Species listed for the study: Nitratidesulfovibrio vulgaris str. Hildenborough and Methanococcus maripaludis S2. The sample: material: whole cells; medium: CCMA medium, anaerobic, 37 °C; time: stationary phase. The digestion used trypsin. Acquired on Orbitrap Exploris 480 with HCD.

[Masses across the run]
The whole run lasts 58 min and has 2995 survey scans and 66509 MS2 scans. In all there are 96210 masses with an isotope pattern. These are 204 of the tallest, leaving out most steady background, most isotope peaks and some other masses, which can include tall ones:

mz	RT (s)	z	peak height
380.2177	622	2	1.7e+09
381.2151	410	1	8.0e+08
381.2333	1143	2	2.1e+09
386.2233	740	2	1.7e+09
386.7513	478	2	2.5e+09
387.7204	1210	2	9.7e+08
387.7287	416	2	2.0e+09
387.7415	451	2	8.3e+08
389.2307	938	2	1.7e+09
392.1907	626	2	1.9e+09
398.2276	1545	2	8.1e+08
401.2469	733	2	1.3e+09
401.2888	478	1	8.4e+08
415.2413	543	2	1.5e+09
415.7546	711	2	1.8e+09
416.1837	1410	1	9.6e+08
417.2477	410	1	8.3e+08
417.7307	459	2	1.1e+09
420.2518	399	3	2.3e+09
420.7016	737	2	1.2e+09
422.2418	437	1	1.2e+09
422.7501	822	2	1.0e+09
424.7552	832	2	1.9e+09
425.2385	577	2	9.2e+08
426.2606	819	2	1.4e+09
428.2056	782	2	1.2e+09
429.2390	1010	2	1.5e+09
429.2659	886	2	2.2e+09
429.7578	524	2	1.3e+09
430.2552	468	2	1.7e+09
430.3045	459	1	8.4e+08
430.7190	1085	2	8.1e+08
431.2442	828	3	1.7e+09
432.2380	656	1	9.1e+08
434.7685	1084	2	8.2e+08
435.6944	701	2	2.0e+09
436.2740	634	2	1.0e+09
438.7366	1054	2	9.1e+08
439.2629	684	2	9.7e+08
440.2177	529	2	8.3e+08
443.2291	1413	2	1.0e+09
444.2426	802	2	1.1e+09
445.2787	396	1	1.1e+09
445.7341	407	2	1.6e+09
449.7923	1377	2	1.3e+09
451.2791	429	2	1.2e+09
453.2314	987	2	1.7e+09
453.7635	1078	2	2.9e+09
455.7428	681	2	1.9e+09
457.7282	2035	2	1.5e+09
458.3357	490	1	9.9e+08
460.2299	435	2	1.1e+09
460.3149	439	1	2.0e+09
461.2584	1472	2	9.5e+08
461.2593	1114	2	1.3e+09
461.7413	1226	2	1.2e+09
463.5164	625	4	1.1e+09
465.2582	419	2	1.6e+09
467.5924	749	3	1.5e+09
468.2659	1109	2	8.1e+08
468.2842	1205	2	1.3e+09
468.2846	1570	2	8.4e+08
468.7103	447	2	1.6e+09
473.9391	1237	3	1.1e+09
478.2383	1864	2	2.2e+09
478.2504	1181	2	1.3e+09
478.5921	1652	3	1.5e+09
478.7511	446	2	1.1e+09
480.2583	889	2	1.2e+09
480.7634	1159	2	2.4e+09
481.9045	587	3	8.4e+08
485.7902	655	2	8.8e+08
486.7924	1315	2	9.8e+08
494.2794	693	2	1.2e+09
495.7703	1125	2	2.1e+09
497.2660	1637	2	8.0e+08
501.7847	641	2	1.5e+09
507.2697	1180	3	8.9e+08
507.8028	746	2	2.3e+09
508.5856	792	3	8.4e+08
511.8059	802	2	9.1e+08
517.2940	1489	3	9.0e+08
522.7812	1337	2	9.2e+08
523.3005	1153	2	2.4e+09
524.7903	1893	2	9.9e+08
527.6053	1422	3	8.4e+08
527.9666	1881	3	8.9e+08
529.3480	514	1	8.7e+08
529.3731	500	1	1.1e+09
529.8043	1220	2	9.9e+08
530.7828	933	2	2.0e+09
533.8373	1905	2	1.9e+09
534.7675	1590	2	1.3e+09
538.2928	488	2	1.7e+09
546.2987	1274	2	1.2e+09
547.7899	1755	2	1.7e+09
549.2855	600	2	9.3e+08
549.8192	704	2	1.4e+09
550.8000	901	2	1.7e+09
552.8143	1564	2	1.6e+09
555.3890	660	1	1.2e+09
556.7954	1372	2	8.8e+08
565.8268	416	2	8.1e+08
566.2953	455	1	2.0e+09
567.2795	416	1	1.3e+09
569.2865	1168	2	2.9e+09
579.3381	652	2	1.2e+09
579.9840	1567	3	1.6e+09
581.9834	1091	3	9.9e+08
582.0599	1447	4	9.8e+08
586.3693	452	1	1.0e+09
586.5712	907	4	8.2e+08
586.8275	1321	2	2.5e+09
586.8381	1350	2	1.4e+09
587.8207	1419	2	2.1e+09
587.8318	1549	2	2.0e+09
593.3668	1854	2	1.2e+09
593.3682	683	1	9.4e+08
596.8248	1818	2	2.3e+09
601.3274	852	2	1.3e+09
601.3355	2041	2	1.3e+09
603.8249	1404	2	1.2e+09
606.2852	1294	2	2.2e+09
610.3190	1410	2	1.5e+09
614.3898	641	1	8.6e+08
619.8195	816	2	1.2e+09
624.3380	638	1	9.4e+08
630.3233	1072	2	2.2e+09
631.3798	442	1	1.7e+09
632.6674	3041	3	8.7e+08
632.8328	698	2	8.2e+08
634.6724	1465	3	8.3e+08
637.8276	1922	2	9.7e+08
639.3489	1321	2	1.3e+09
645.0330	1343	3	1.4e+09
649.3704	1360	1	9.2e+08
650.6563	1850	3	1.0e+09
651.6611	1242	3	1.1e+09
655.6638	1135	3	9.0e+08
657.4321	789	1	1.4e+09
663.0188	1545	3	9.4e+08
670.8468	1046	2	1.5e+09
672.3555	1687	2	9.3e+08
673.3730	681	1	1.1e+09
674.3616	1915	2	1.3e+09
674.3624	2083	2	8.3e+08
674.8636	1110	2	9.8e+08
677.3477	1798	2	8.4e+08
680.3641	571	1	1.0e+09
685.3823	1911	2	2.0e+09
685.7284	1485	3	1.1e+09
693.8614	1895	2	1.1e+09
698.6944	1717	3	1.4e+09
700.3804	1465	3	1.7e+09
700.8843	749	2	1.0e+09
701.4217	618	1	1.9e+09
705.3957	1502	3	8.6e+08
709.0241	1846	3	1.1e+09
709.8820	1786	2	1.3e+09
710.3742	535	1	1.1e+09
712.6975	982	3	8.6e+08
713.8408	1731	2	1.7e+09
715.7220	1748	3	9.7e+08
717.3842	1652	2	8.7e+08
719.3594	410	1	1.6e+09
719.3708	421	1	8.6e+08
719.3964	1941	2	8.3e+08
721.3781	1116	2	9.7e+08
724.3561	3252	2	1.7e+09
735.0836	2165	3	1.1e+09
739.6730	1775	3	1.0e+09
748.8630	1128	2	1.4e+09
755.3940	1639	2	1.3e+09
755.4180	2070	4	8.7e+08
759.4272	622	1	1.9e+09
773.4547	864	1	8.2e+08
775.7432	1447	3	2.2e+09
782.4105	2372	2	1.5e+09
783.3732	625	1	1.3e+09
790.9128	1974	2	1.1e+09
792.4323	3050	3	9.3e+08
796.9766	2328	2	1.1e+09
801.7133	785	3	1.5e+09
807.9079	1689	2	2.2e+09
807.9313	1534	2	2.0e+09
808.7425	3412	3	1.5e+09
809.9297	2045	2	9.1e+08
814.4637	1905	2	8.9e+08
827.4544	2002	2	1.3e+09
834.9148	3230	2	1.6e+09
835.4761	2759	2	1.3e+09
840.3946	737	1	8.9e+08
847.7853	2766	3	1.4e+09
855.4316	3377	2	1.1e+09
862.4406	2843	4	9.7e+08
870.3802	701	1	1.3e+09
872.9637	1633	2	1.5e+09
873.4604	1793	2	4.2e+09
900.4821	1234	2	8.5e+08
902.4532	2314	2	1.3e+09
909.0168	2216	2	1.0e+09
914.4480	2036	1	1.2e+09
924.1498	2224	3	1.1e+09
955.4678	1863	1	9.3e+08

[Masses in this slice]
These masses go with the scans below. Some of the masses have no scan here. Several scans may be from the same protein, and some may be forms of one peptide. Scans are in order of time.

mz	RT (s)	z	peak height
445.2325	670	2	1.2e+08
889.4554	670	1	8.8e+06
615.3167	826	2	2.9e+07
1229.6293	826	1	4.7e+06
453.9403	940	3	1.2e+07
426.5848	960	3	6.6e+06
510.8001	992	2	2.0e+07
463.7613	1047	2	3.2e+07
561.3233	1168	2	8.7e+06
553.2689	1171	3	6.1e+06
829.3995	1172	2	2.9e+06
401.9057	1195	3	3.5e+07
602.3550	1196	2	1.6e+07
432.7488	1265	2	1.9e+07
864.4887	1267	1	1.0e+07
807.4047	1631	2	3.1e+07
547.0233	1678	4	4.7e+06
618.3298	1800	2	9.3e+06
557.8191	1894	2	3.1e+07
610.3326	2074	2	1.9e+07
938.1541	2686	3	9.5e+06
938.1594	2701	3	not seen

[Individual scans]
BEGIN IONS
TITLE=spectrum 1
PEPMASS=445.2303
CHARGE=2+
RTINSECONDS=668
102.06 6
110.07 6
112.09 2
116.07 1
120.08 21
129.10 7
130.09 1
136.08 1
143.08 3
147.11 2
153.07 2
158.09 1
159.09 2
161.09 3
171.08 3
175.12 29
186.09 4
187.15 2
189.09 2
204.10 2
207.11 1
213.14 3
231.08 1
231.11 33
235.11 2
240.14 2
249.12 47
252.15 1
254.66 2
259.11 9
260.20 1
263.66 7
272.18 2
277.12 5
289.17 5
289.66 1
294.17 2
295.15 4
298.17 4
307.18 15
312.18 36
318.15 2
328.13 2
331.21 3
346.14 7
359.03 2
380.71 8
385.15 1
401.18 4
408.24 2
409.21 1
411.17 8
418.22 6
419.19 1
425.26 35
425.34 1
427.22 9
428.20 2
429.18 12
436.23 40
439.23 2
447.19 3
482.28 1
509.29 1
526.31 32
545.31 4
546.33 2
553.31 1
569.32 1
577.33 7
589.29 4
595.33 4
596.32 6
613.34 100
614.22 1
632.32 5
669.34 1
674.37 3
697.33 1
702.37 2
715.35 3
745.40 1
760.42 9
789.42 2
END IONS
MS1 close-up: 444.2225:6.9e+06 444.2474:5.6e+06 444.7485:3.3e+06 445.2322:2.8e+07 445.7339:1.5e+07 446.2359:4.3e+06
Assignment: EFSTLHR - 0.99
Fragment annotation: {"y5": 613.34, "a2": 249.12, "p-18^2": 436.23, "y2": 312.18, "y3": 425.26, "y4": 526.31, "y1": 175.12, "Imm-F": 120.08, "y5^2": 307.18, "b2-18": 259.11, "y6": 760.42, "y6^2": 380.71, "y4^2": 263.66, "b3-18": 346.14, "a1": 102.06, "Imm-H": 110.07, "y5-17": 596.32, "b2": 277.12, "y5-18": 595.33, "y2-17": 295.15, "y5-18^2": 298.17, "int. ST-28": 161.09, "b4-18": 447.19, "int. ST-18": 171.08, "b6": 715.35, "y2-18": 294.17, "Imm-R-17": 112.09, "int. ST": 189.09, "int. STLH": 439.23, "y3-17": 408.24, "y4-18^2": 254.66, "int. FS": 235.11, "y1-17": 158.09, "y4-17": 509.29, "int. FS-28": 207.11, "b6-18": 697.33}

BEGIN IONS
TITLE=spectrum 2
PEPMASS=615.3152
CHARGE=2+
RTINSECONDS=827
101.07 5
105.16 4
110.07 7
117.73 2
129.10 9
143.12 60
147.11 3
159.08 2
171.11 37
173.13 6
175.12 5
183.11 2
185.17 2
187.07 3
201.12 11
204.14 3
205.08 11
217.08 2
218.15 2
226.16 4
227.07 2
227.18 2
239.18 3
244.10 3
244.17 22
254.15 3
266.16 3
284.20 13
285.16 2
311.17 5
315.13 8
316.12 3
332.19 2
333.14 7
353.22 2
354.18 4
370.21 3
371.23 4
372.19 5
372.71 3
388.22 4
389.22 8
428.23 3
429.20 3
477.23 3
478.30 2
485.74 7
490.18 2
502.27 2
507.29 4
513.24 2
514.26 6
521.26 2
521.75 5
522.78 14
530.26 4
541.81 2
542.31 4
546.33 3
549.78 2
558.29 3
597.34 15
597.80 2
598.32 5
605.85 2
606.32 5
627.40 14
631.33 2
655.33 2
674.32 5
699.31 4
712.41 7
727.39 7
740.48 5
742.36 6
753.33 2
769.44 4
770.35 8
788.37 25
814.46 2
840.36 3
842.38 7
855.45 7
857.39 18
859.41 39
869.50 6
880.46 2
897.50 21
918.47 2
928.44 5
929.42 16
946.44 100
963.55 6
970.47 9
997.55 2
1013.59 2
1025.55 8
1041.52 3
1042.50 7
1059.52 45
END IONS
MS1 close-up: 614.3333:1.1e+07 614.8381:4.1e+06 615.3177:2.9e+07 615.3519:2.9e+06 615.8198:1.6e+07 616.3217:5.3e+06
Assignment: GILSANRGQQDA - 0.90
Fragment annotation: {"y9": 946.44, "a2": 143.12, "y10": 1059.52, "y8": 859.41, "b2": 171.11, "y7": 788.37, "b9": 897.50, "y9-17": 929.42, "b3": 284.20, "y2": 205.08, "int. LS": 201.12, "b10": 1025.55, "y3-18": 315.13, "y8-17": 842.38, "b7": 712.41, "y10-17": 1042.50, "y3": 333.14, "int. LS-28": 173.13, "a9": 869.50, "Imm-Q": 101.07, "y10-17^2": 521.75, "b4": 371.23, "b8": 769.44, "y10^2": 530.26, "int. QD": 244.10, "y2-18": 187.07, "y3-17": 316.12, "y10-18": 1041.52, "int. LS-18": 183.11, "b4-18": 353.22, "int. IL": 227.18, "y10-18^2": 521.26, "a10": 997.55, "int. SA": 159.08, "b9-17": 880.46}
Apparently also in the isolation window: TDGTDIPNRLK, charge 2, m/z 615.33; its peaks: y1 147.11, b2 217.08, b5 490.18, y5 627.40, y6 740.48, b9 970.47

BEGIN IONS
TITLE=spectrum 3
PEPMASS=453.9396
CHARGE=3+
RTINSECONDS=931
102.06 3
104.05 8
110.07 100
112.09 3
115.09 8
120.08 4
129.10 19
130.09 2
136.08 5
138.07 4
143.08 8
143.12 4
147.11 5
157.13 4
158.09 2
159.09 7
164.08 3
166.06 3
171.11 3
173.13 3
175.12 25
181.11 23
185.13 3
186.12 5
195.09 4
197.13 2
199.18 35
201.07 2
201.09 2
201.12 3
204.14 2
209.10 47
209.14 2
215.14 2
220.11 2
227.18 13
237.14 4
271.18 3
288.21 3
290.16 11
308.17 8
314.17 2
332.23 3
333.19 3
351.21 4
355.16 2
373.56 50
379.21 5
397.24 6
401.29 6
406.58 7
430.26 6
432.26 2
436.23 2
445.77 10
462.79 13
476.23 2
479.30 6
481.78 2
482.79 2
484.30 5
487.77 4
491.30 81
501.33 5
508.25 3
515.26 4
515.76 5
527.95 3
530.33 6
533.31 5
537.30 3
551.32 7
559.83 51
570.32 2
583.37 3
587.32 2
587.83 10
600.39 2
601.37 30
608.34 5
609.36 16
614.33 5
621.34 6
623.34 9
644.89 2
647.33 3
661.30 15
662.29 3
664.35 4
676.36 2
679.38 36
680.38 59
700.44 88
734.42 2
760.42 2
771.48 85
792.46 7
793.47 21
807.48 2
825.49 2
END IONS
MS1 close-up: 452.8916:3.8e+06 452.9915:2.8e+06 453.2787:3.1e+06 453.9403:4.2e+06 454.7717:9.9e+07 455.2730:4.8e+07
Assignment: AAVHGPNLVGLRR - 0.99
Fragment annotation: {"Imm-H": 110.07, "y9^2": 491.30, "y10^2": 559.83, "y10^3": 373.56, "y1": 175.12, "y11^2": 609.36, "y8^2": 462.79, "a2": 115.09, "b2": 143.08, "y10-17^2": 551.32, "y11^3": 406.58, "y12^3": 430.26, "y4-17": 484.30, "b4": 379.21, "y4": 501.33, "a4": 351.21, "b7": 647.33, "Imm-R-17": 112.09, "y5-17": 583.37, "y12^2": 644.89, "y9-17^2": 482.79, "b8": 760.42, "y1-17": 158.09, "b5": 436.23, "y5": 600.39}
Apparently also in the isolation window: HAVAELLR, charge 2, m/z 454.77; its peaks: b2 209.10, y2 288.21, b3 308.17, y3 401.29, b5 508.25, y4 530.33, y5 601.37, b6 621.34, y6 700.44, y7 771.48

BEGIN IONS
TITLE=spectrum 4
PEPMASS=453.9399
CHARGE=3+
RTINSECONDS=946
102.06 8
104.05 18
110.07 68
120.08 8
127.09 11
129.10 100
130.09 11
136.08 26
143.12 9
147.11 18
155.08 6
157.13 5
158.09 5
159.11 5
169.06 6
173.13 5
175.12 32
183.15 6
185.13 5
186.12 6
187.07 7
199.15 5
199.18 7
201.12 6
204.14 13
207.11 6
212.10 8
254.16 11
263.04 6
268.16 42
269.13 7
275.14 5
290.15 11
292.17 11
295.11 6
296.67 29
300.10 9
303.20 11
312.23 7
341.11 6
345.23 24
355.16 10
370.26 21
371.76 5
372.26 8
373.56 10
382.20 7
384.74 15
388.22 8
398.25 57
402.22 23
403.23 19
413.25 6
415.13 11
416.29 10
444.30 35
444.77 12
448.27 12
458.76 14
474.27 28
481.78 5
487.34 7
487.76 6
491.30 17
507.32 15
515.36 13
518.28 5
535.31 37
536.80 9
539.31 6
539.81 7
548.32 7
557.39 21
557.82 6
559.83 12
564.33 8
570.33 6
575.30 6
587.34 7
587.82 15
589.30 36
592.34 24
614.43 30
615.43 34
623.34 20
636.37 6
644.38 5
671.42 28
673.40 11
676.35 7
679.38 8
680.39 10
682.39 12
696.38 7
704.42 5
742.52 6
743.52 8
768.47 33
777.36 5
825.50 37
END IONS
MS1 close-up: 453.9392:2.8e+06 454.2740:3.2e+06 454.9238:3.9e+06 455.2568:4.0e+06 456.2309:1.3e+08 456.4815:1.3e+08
Assignment: RAAVHGPNLVGLR - 0.99
Fragment annotation: {"Imm-H": 110.07, "b4": 398.25, "b5^2": 268.16, "b5": 535.31, "y8": 825.50, "y4": 444.30, "y7": 768.47, "y1": 175.12, "b6^2": 296.67, "y6": 671.42, "y3": 345.23, "b6": 592.34, "b8^2": 402.22, "a4": 370.26, "a5": 507.32, "y7^2": 384.74, "b9^2": 458.76, "p-17^3": 448.27, "b11^2": 536.80, "int. GPN": 269.13, "b6-17": 575.30, "y8^2": 413.25, "y1-17": 158.09, "y9^2": 481.78, "b5-17": 518.28}

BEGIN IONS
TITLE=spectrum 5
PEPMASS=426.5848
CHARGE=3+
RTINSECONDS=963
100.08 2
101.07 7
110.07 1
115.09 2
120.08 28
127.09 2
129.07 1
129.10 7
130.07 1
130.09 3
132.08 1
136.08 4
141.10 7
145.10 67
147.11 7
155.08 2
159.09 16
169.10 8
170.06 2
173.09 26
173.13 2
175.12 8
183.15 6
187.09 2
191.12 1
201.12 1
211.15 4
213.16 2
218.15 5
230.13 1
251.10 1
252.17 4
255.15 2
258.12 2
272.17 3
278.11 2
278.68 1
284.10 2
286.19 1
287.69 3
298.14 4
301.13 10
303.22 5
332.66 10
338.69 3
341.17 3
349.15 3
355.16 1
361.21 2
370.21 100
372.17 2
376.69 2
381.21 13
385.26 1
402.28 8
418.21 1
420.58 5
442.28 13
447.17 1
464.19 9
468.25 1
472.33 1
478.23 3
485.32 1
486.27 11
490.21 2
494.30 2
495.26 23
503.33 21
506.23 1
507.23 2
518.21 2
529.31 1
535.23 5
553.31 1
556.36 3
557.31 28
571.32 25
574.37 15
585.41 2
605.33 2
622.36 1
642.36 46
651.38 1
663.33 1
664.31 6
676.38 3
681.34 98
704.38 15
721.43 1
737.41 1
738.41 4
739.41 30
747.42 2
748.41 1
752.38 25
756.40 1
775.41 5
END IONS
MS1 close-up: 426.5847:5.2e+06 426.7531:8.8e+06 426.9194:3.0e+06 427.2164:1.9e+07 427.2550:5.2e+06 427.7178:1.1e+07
Assignment: TRLDAFATVKR - 0.99
Fragment annotation: {"b5": 557.31, "Imm-F": 120.08, "y4": 503.33, "y5": 574.37, "b6": 704.38, "b4": 486.27, "y3": 402.28, "y1": 175.12, "y2": 303.22, "p-18^3": 420.58, "b7": 775.41, "y4^2": 252.17, "y5^2": 287.69, "a6": 676.38, "y5-18": 556.36, "a7": 747.42, "y6": 721.43, "y4-18": 485.32, "y2-17": 286.19, "y3-17": 385.26, "a5": 529.31, "y5-18^2": 278.68}
Apparently also in the isolation window: IPAEGLPR, charge 2, m/z 426.75; its peaks: b2 211.15, y2 272.17, y4 442.28, b5 468.25, y5 571.32, y6 642.36, y7 739.41

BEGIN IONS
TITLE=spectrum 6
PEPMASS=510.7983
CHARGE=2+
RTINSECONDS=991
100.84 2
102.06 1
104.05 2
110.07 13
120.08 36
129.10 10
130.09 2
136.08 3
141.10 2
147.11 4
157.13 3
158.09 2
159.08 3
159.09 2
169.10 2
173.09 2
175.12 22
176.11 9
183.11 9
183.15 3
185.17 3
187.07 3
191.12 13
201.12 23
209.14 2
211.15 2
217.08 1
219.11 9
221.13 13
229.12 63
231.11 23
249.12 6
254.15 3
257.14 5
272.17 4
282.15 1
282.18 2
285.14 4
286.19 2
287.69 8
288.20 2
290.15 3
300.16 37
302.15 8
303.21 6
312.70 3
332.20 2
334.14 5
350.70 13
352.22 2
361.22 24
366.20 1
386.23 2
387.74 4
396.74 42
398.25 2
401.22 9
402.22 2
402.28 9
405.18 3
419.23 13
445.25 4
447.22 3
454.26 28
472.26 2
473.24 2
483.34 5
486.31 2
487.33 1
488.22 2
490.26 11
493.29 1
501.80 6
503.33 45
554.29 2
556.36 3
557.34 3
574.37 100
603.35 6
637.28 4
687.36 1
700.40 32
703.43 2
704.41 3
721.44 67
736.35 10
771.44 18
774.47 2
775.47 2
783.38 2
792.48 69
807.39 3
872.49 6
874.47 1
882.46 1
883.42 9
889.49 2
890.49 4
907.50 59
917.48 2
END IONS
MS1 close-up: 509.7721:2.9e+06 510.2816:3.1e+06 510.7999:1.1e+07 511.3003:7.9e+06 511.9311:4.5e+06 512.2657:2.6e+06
Relative to scan 5, this peptide measures about 257.15 Da lighter. Shared peaks include scan 5's y1, y2, y3, y4, y5, y5^2 and y6. Moved by the same mass: scan 5's b4 to 229.12 (b2 here), b5 to 300.16 (b3 here), b6 to 447.22 (b4 here).
Assignment: LDAFATVKR - 0.99
Fragment annotation: {"y5": 574.37, "y7": 792.48, "y6": 721.44, "b2": 229.12, "y8": 907.50, "y4": 503.33, "y7^2": 396.74, "b3": 300.16, "Imm-F": 120.08, "y8^2": 454.26, "y6^2": 361.22, "a2": 201.12, "y1": 175.12, "int. AF-28": 191.12, "int. AF": 219.11, "y3": 402.28, "y5^2": 287.69, "y2": 303.21, "p-18^2": 501.80, "int. DAF": 334.14, "y7-18^2": 387.74, "y8-18^2": 445.25, "y5-18": 556.36, "int. DA-28": 159.08, "int. DAFA": 405.18, "y5-17": 557.34, "b4": 447.22, "y6-17": 704.41, "int. DA": 187.07, "int. AFA": 290.15, "y6-18^2": 352.22, "y8-18": 889.49, "y6-18": 703.43, "y2-17": 286.19, "int. AT": 173.09, "y1-17": 158.09, "y4-17": 486.31, "b3-18": 282.15}
Apparently also in the isolation window: FTAPLASGQK, charge 2, m/z 510.28; its peaks: y1 147.11, b2 249.12, y3 332.20, y4 419.23, y5 490.26, y6 603.35, y7 700.40, y8 771.44, y9 872.49

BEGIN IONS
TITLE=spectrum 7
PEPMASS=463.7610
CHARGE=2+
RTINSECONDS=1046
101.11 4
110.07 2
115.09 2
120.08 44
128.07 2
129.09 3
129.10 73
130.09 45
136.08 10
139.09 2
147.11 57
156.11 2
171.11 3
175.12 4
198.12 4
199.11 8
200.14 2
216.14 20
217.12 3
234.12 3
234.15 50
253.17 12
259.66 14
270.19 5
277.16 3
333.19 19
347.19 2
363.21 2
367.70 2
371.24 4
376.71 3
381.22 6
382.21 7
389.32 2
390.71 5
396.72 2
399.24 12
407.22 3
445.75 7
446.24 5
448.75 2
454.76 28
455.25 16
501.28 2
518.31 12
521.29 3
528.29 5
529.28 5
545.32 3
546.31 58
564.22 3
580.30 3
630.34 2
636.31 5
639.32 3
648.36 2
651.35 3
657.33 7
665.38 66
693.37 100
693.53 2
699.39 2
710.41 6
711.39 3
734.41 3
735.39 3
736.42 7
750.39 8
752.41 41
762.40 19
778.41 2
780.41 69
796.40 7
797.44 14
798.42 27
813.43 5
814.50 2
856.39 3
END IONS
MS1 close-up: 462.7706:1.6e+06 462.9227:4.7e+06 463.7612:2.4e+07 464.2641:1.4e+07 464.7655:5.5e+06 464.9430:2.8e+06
Assignment: IREFFSK - 0.99
Fragment annotation: {"b5": 693.37, "y1-18": 129.10, "b6": 780.41, "a5": 665.38, "b4": 546.31, "y1": 147.11, "y2": 234.15, "y1-17": 130.09, "Imm-F": 120.08, "a6": 752.41, "p-18^2": 454.76, "y2-18": 216.14, "b6-18": 762.40, "p-17^2": 455.25, "b3": 399.24, "a4": 518.31, "b2-17": 253.17, "y6-17": 796.40, "b3-17": 382.21, "y5": 657.33, "y3": 381.22, "y6": 813.43, "y4": 528.29, "b2": 270.19, "b6^2": 390.71, "b4-17": 529.28, "a3": 371.24, "Imm-K": 101.11, "y6^2": 407.22, "y2-17": 217.12, "y5-18": 639.32, "b5^2": 347.19, "y3-18": 363.21}

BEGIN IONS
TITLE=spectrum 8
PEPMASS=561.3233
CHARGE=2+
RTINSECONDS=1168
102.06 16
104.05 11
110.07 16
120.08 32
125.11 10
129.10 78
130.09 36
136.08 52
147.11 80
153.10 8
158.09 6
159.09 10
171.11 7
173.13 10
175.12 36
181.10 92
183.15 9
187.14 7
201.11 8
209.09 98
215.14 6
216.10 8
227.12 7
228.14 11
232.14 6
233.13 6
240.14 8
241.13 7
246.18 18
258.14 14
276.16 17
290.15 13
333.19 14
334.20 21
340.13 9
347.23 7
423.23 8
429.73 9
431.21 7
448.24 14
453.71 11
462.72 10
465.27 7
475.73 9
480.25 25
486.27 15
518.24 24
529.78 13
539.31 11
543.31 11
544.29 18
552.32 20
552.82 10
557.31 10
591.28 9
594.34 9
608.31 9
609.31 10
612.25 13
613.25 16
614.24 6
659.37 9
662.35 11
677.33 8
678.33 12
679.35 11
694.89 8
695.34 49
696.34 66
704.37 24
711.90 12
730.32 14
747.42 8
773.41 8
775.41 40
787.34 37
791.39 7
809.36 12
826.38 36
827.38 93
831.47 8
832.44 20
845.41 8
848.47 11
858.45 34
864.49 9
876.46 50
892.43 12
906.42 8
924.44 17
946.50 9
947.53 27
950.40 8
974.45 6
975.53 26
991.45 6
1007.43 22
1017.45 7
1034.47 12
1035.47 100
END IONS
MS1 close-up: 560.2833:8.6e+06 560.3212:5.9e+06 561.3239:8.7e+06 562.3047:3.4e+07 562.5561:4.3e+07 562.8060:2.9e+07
Relative to scan 5, the neutral mass is about 156.10 Da lighter. The peaks in common include scan 5's b4, b5, b6 and b7. Shifted by that mass: scan 5's y2 to 147.11 (y1 here), y3 to 246.18 (y2 here), y4 to 347.23 (y3 here).
Assignment: TRLDAFATVK - 0.99
Fragment annotation: {"y1": 147.11, "y1-18": 129.10, "b8": 876.46, "b7": 775.41, "y1-17": 130.09, "b8-18": 858.45, "Imm-F": 120.08, "a9": 947.53, "b9": 975.53, "b6": 704.37, "y2": 246.18, "b4": 486.27, "a8": 848.47, "b5": 557.31, "b8-18^2": 429.73, "y8": 864.49, "a7": 747.42, "y3": 347.23, "b2-17": 241.13}

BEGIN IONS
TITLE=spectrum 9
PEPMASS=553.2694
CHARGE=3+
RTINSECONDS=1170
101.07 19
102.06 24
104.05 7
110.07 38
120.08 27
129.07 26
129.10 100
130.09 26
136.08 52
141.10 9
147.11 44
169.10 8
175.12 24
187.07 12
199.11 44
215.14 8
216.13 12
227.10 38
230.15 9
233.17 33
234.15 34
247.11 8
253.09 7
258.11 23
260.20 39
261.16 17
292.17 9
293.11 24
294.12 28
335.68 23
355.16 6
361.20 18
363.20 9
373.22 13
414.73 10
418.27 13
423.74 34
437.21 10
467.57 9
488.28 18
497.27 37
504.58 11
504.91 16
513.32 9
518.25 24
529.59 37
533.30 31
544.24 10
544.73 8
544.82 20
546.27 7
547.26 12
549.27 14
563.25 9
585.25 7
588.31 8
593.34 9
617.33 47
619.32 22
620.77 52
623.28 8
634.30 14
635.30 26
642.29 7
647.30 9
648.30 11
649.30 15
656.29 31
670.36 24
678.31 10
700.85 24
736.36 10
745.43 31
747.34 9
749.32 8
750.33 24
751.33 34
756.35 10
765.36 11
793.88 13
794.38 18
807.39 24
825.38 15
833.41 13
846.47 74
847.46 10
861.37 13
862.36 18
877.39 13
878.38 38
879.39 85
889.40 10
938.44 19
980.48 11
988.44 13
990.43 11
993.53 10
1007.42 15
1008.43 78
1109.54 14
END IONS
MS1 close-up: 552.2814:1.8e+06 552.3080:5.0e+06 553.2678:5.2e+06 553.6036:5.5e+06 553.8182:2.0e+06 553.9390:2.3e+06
Assignment: AGEYKEFYHDAISK - 0.99
Fragment annotation: {"y1-18": 129.10, "b10^2": 620.77, "Imm-Y": 136.08, "y1": 147.11, "Imm-H": 110.07, "y13^3": 529.59, "y2": 234.15, "b11^2": 656.29, "y5": 533.30, "Imm-F": 120.08, "y1-17": 130.09, "b2": 129.07, "y6": 670.36, "Imm-E": 102.06, "y11^2": 700.85, "y6^2": 335.68, "b3": 258.11, "y10^2": 619.32, "a2": 101.07, "y13^2 isotope": 794.38, "b7": 825.38, "b5": 549.27, "y9": 1109.54, "y4": 418.27, "y13^2": 793.88, "b8": 988.44, "y7": 833.41, "y2-18": 216.13, "p-18^3": 547.26, "y12^2": 765.36, "y8": 980.48, "b13^2": 756.35, "b6": 678.31, "b13-18^2": 747.34, "y11^3": 467.57, "b9^2": 563.25, "y9-18^2": 546.27}
Apparently also in the isolation window: APMAIMESEK, charge 2, m/z 553.77; its peaks: b2 169.10, y5 623.28, y6 736.36, y7 807.39, y8 938.44

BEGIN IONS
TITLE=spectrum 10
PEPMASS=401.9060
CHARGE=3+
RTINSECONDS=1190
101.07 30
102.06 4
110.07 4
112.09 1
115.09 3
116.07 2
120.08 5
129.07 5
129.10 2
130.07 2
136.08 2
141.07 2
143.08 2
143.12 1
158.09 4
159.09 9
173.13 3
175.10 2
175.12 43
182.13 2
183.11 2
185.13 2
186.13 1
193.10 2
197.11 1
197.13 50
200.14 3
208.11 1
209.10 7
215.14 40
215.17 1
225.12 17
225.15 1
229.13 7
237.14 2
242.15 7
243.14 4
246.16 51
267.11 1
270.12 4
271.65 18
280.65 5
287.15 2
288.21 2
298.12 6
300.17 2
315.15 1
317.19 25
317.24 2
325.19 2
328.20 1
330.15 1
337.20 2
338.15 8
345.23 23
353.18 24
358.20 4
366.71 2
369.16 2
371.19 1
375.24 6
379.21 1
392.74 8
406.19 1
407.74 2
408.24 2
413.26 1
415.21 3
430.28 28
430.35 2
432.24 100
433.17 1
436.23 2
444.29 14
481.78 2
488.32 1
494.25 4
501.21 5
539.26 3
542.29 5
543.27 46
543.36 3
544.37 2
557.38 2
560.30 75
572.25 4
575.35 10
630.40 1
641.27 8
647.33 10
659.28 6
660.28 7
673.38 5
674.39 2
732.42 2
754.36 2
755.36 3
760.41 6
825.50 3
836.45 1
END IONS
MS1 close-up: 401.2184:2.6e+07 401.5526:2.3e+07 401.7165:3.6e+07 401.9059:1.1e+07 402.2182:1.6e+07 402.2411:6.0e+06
Against scan 3, the neutral mass is about 156.10 Da lighter. Shared peaks include scan 3's b2, b4, b5, b7, b8 and y1. Shifted by that mass, divided by the ion's charge: that scan's y4 to 345.23 (y3 here), y5 to 444.29 (y4 here), y9^2 to 413.26 (y8^2 here), y10^2 to 481.78 (y9^2 here).
Assignment: AAVHGPNLVGLR - 0.99
Fragment annotation: {"y1": 175.12, "y3": 345.23, "y4": 444.29, "b7": 647.33, "b3": 242.15, "b8": 760.41, "y1-17": 158.09, "Imm-H": 110.07, "a2": 115.09, "y8": 825.50, "y5": 557.38, "b5": 436.23, "b2": 143.08, "y9^2": 481.78, "a8": 732.42, "a5": 408.24, "y2": 288.21, "y3-17": 328.20, "b4": 379.21, "Imm-R-17": 112.09, "y8^2": 413.26}

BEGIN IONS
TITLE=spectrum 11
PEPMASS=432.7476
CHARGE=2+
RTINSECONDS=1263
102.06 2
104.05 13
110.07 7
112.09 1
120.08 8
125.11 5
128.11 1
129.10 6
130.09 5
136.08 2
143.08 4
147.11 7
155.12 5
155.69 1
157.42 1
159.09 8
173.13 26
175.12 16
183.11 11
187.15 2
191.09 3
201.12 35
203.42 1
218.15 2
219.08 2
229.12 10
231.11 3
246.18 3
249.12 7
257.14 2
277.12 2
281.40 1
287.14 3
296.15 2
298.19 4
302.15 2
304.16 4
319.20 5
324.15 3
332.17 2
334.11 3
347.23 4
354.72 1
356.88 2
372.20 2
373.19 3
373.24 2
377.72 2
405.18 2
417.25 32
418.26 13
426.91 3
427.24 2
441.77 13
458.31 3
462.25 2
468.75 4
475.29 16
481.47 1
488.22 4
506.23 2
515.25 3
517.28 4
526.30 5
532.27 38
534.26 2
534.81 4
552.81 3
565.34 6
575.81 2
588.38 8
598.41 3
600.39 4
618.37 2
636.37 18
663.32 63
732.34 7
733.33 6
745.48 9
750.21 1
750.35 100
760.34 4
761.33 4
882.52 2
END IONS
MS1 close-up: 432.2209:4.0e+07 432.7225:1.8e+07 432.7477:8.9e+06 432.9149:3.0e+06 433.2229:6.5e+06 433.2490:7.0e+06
Compared with scan 6, this peptide measures about 156.10 Da lighter. Recurring here: scan 6's b2. Moved by the same mass: that scan's y2 to 147.11 (y1 here), y3 to 246.18 (y2 here), y4 to 347.23 (y3 here), y6 to 565.34 (y5 here), y7 to 636.37 (y6 here).
Assignment: LDAFATVK - 0.98
Fragment annotation: {"a2": 201.12, "y6": 636.37, "b2": 229.12, "Imm-F": 120.08, "y1": 147.11, "y5": 565.34, "y1-18": 129.10, "y1-17": 130.09, "y3": 347.23, "y2": 246.18, "y6-18": 618.37}
Apparently also in the isolation window: LSMDLER, charge 2, m/z 432.22; its peaks: y1 175.12, y2 304.16, b3 332.17, y3 417.25, y4 532.27, y5 663.32, y6 750.35

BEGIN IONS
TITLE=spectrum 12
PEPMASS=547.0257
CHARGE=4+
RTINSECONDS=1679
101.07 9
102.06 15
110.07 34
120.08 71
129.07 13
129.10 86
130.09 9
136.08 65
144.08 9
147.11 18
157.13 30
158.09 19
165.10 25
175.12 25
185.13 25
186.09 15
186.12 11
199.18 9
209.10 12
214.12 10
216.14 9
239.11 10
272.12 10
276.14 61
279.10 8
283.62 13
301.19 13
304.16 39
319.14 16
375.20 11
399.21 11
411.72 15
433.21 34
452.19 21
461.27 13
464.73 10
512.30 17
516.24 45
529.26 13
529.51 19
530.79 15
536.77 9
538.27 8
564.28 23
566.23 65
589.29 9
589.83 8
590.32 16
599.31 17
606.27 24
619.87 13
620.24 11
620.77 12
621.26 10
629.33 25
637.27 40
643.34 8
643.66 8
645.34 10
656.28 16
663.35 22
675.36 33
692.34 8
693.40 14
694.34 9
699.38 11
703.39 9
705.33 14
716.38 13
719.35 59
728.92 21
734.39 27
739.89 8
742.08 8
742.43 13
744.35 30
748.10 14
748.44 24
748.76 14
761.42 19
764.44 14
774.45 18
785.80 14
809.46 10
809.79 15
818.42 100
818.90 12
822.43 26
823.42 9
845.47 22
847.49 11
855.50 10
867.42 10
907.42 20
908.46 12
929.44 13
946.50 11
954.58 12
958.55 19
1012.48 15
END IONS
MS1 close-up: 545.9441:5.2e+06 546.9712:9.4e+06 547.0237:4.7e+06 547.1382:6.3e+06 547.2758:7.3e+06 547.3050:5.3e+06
Against scan 9, the neutral mass is about 527.29 Da heavier. Shared peaks include scan 9's b2 and b10^2. Shifted by that mass, divided by the ion's charge: that scan's y2 to 761.42 (y6 here), y6^2 to 599.31 (y10^2 here).
Assignment: AGEYKEFYHDAISKIEER - 0.99
Fragment annotation: {"Imm-F": 120.08, "Imm-Y": 136.08, "y2": 304.16, "Imm-H": 110.07, "y3": 433.21, "y1": 175.12, "y6": 761.42, "y1-17": 158.09, "y10^2": 599.31, "y10-18^2": 590.32, "Imm-E": 102.06, "y9^2": 530.79, "y4-17": 529.26, "b2": 129.07, "b10^2": 620.77, "y13^2": 818.90, "a2": 101.07}

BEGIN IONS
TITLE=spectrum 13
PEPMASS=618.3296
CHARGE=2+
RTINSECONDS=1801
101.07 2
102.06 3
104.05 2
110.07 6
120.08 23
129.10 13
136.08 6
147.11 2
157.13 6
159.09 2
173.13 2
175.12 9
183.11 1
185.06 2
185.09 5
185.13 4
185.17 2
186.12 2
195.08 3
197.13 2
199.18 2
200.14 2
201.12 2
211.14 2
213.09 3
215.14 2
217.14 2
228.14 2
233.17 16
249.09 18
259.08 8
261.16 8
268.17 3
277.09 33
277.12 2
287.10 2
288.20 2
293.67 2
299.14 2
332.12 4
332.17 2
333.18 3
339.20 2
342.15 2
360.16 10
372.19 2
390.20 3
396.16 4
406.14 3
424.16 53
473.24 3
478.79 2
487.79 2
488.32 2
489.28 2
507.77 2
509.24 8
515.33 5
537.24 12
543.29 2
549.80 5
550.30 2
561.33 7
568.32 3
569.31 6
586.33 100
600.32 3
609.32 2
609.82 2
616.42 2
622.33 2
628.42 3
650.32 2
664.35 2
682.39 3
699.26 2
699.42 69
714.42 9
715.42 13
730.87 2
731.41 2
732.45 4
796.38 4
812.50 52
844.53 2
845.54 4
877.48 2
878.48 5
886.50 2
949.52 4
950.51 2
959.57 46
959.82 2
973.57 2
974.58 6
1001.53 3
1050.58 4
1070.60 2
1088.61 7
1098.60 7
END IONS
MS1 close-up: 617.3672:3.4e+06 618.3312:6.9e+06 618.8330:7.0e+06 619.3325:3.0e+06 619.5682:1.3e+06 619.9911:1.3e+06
Assignment: M(ox)EFILPSNIR - 0.99
Fragment annotation: {"y5": 586.33, "y6": 699.42, "b3": 424.16, "y7": 812.50, "y8": 959.57, "b2": 277.09, "Imm-F": 120.08, "a2": 249.09, "int. FI-28": 233.17, "b4": 537.24, "b3-64": 360.16, "y1": 175.12, "a4": 509.24, "int. FI": 261.16, "b2-18": 259.08, "y9": 1088.61, "y5-17": 569.31, "int. PS": 185.09, "a3": 396.16, "Imm-E": 102.06, "b2-64": 213.09, "b3-18": 406.14, "y6-17": 682.39, "b4-64": 473.24, "y5-18": 568.32, "Imm-M": 104.05, "y4": 489.28, "int. EF": 277.12, "y9-18": 1070.60, "p-17^2": 609.82, "b5": 650.32, "y2": 288.20, "int. NI": 228.14, "int. PSN": 299.14, "y5^2": 293.67, "int. LP": 211.14, "a5": 622.33, "p-18^2": 609.32, "int. NI-28": 200.14}

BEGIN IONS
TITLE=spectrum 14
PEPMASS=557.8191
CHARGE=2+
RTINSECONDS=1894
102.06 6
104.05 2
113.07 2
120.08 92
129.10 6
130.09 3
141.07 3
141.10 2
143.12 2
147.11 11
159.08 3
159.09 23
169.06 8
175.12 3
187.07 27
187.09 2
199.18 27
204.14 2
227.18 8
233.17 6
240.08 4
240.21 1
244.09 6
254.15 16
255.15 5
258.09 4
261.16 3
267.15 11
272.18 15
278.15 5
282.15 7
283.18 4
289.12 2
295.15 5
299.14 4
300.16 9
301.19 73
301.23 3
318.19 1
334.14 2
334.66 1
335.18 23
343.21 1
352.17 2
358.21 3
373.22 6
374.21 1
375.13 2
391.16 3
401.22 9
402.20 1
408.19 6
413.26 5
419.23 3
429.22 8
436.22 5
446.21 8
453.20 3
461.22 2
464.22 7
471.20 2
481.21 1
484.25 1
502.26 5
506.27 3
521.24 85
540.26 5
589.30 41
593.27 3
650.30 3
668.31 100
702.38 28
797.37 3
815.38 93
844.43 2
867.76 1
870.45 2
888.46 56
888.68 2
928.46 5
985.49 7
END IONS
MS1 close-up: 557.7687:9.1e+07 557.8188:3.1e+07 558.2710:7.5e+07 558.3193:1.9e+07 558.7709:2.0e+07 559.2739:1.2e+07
Assignment: LIWLSETPR - 0.99
Fragment annotation: {"y7": 888.46, "y5": 589.30, "y6": 702.38, "a2": 199.18, "Imm-W": 159.09, "b2": 227.18, "Imm-E": 102.06, "y3": 373.22, "y4": 502.26, "y7-17^2": 436.22, "y2-17": 255.15, "b3": 413.26, "y1": 175.12, "y7-18": 870.45, "y4-18": 484.25}
Apparently also in the isolation window: EGIFFGEGMK, charge 2, m/z 557.77; its peaks: y1 147.11, b2 187.07, y2 278.15, b3 300.16, y3 335.18, y4 464.22, y5 521.24, y6 668.31, y7 815.38, y8 928.46, y9 985.49

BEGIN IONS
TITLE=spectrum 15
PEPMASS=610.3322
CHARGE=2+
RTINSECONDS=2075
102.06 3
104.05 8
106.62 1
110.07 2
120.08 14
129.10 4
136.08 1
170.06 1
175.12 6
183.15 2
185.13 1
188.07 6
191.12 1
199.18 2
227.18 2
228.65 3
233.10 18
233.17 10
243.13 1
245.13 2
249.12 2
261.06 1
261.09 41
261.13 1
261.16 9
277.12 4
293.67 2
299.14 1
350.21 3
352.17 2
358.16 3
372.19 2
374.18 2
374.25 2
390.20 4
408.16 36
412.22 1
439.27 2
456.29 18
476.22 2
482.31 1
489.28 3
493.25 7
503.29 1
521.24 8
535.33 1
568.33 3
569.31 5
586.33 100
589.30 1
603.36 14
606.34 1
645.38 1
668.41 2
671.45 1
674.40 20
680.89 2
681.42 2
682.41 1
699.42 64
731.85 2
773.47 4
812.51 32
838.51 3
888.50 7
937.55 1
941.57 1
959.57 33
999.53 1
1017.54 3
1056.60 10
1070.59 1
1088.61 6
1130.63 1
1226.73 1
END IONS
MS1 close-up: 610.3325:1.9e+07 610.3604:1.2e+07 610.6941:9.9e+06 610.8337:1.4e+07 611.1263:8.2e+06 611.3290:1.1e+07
Against scan 13, the neutral mass is about 15.99 Da lighter. Recurring here: scan 13's y1, y4, y5, y5^2, y6, y7, y8 and y9. Moved by the same mass: that scan's b2 to 261.09, b3 to 408.16, b4 to 521.24.
Assignment: MEFILPSNIR - 0.99
Fragment annotation: {"y5": 586.33, "y6": 699.42, "b2": 261.09, "b3": 408.16, "y8": 959.57, "y7": 812.51, "a2": 233.10, "Imm-F": 120.08, "int. FI-28": 233.17, "int. FI": 261.16, "b4": 521.24, "Imm-M": 104.05, "a4": 493.25, "y9": 1088.61, "y1": 175.12, "y5-17": 569.31, "int. EF": 277.12, "int. EFI": 390.20, "y4": 489.28, "Imm-E": 102.06, "y6^2": 350.21, "y5^2": 293.67, "int. IL": 227.18, "int. FIL": 374.25, "int. IL-28": 199.18, "int. EF-28": 249.12, "int. EFI-18": 372.19, "int. PSN": 299.14, "int. LPSN": 412.22, "y8-18": 941.57}
Apparently also in the isolation window: KVGTTVIIEDVAFPIAR, charge 3, m/z 610.36; its peaks: y4 456.29, y5 603.36, y6 674.40, y7 773.47, y8 888.50, y9 1017.54, b10 1056.60, y10 1130.63

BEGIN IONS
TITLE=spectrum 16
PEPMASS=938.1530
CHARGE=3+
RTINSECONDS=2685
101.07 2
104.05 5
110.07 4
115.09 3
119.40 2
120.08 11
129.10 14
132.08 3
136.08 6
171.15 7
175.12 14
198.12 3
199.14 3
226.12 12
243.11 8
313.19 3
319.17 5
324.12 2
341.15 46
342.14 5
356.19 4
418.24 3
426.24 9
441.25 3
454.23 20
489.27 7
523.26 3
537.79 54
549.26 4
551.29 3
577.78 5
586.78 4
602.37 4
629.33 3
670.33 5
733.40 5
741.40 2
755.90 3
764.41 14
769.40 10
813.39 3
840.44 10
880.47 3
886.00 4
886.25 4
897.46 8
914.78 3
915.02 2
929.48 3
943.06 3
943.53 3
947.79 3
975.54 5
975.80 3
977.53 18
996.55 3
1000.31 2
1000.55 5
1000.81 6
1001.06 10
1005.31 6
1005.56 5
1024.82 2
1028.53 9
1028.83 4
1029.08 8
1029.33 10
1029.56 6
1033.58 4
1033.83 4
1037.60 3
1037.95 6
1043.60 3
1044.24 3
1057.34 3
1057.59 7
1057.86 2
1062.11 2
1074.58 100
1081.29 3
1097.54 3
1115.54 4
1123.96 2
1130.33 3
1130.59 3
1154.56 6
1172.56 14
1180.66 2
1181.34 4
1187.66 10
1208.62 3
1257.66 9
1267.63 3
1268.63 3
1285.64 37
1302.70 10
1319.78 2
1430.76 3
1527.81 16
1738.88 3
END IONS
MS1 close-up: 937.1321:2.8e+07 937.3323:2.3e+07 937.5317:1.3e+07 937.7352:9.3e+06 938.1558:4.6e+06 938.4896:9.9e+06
Assignment: LGQHSFVAGMSGLPQDLPPFMLAVGSR - 0.99
Fragment annotation: {"y10": 1074.58, "y10^2": 537.79, "int. PQD": 341.15, "b13": 1285.64, "int. LPQD": 454.23, "y9": 977.53, "y14": 1527.81, "y14^2": 764.41, "b12": 1172.56, "y1": 175.12, "int. PQ": 226.12, "Imm-F": 120.08, "y12": 1302.70, "b7": 769.40, "y11": 1187.66, "b8": 840.44, "b9": 897.46, "b12-18": 1154.56, "y3": 319.17, "b6": 670.33, "Imm-M": 104.05, "b12-18^2": 577.78, "y7": 733.40, "b11": 1115.54, "Imm-H": 110.07, "y6": 602.37, "b11-18^2": 549.26, "b12^2": 586.78, "y14-17^2": 755.90, "b11-18": 1097.54, "b17": 1738.88, "y8": 880.47, "b5": 523.26, "y13": 1430.76, "b13-17": 1268.63, "y4": 418.24, "b16^2": 813.39, "b13-18": 1267.63, "int. PQ-28": 198.12, "int. PQDLP": 551.29, "Imm-Q": 101.07}

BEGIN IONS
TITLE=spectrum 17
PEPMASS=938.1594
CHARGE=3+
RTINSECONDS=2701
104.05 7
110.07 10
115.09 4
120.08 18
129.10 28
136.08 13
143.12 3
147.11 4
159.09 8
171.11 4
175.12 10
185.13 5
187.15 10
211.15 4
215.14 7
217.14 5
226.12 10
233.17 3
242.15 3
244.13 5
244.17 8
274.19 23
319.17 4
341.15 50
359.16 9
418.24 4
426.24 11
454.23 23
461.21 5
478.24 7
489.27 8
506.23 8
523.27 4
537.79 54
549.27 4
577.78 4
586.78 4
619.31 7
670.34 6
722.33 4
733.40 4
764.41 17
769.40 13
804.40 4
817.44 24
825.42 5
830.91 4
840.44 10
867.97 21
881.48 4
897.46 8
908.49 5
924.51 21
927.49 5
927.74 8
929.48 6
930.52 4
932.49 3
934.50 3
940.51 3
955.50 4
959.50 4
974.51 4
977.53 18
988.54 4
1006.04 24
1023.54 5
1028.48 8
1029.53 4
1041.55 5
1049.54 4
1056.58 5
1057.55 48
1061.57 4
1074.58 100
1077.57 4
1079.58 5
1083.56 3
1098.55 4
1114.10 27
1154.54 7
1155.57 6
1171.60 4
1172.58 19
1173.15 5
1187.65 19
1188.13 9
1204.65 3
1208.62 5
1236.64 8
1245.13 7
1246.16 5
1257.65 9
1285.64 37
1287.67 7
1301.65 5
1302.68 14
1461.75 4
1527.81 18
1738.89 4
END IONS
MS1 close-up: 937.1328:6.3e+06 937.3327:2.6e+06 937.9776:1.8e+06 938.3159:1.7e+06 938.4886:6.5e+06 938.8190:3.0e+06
Same precursor as scan 16 and at about the same time. Shared peaks include that scan's y7, y9, y10, y10^2, y11, y12, y14 and y14^2.
Assignment: LGQHSFVAGMSGLPQDLPPFMLAVGSR - 0.90
Fragment annotation: {"y10": 1074.58, "y10^2": 537.79, "int. PQD": 341.15, "y10-17": 1057.55, "b13": 1285.64, "int. LPQD": 454.23, "y11": 1187.65, "b12": 1172.58, "y9": 977.53, "y14": 1527.81, "Imm-F": 120.08, "y14^2": 764.41, "y12": 1302.68, "b7": 769.40, "int. PQ": 226.12, "b8": 840.44, "Imm-H": 110.07, "y1": 175.12, "y24^2": 1257.65, "y5": 489.27, "b9": 897.46, "Imm-M": 104.05, "b12-18": 1154.54, "b6": 670.34, "int. LA": 185.13, "int. VGS": 244.13, "y10-18": 1056.58, "b5": 523.27, "b17": 1738.89, "b12-18^2": 577.78, "b11-18^2": 549.27, "y3": 319.17, "y7": 733.40, "b12^2": 586.78, "int. LP": 211.15, "y9-18": 959.50, "b16-18^2": 804.40, "b2": 171.11, "y4": 418.24, "p-17^3": 932.49, "a2": 143.12}

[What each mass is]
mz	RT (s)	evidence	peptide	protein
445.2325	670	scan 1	EFSTLHR	lpxA
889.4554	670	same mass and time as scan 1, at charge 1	EFSTLHR	lpxA
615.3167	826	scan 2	GILSANRGQQDA	lpxA
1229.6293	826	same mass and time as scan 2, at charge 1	GILSANRGQQDA	lpxA
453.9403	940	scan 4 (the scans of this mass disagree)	RAAVHGPNLVGLR	lpxA
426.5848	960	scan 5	TRLDAFATVKR	lpxA
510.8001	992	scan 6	LDAFATVKR	lpxA
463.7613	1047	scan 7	IREFFSK	Uncharacterized protein (Q6M0T6)
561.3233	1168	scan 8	TRLDAFATVK	lpxA
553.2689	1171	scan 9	AGEYKEFYHDAISK	Uncharacterized protein (Q6M0T6)
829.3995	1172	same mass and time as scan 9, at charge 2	AGEYKEFYHDAISK	Uncharacterized protein (Q6M0T6)
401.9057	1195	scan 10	AAVHGPNLVGLR	lpxA
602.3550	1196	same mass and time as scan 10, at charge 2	AAVHGPNLVGLR	lpxA
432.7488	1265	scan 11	LDAFATVK	lpxA
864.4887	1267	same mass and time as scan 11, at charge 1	LDAFATVK	lpxA
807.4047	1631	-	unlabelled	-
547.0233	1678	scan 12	AGEYKEFYHDAISKIEER	Uncharacterized protein (Q6M0T6)
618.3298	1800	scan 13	M(ox)EFILPSNIR	Uncharacterized protein (Q6M0T6)
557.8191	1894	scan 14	LIWLSETPR	lpxA
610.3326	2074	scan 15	MEFILPSNIR	Uncharacterized protein (Q6M0T6)
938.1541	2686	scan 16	LGQHSFVAGMSGLPQDLPPFMLAVGSR	lpxA
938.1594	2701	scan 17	LGQHSFVAGMSGLPQDLPPFMLAVGSR	lpxA

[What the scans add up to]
- Scans 1, 2, 3, 4, 5, 6, 8, 10, 11, 14, 16 and 17: 11 peptides of Acyl-[acyl-carrier-protein]--UDP-N-acetylglucosamine O-acyltransferase (lpxA, Q729I3, Nitratidesulfovibrio vulgaris). These scans cover residues 39-49, 91-97, 162-201, 218-226 and 256-267 of its 267 residues.
- Scans 7, 9, 12, 13 and 15: 4 peptides of Uncharacterized protein (MMP0182, Q6M0T6, Methanococcus maripaludis). These scans cover residues 1-10 and 31-55 of its 70 residues.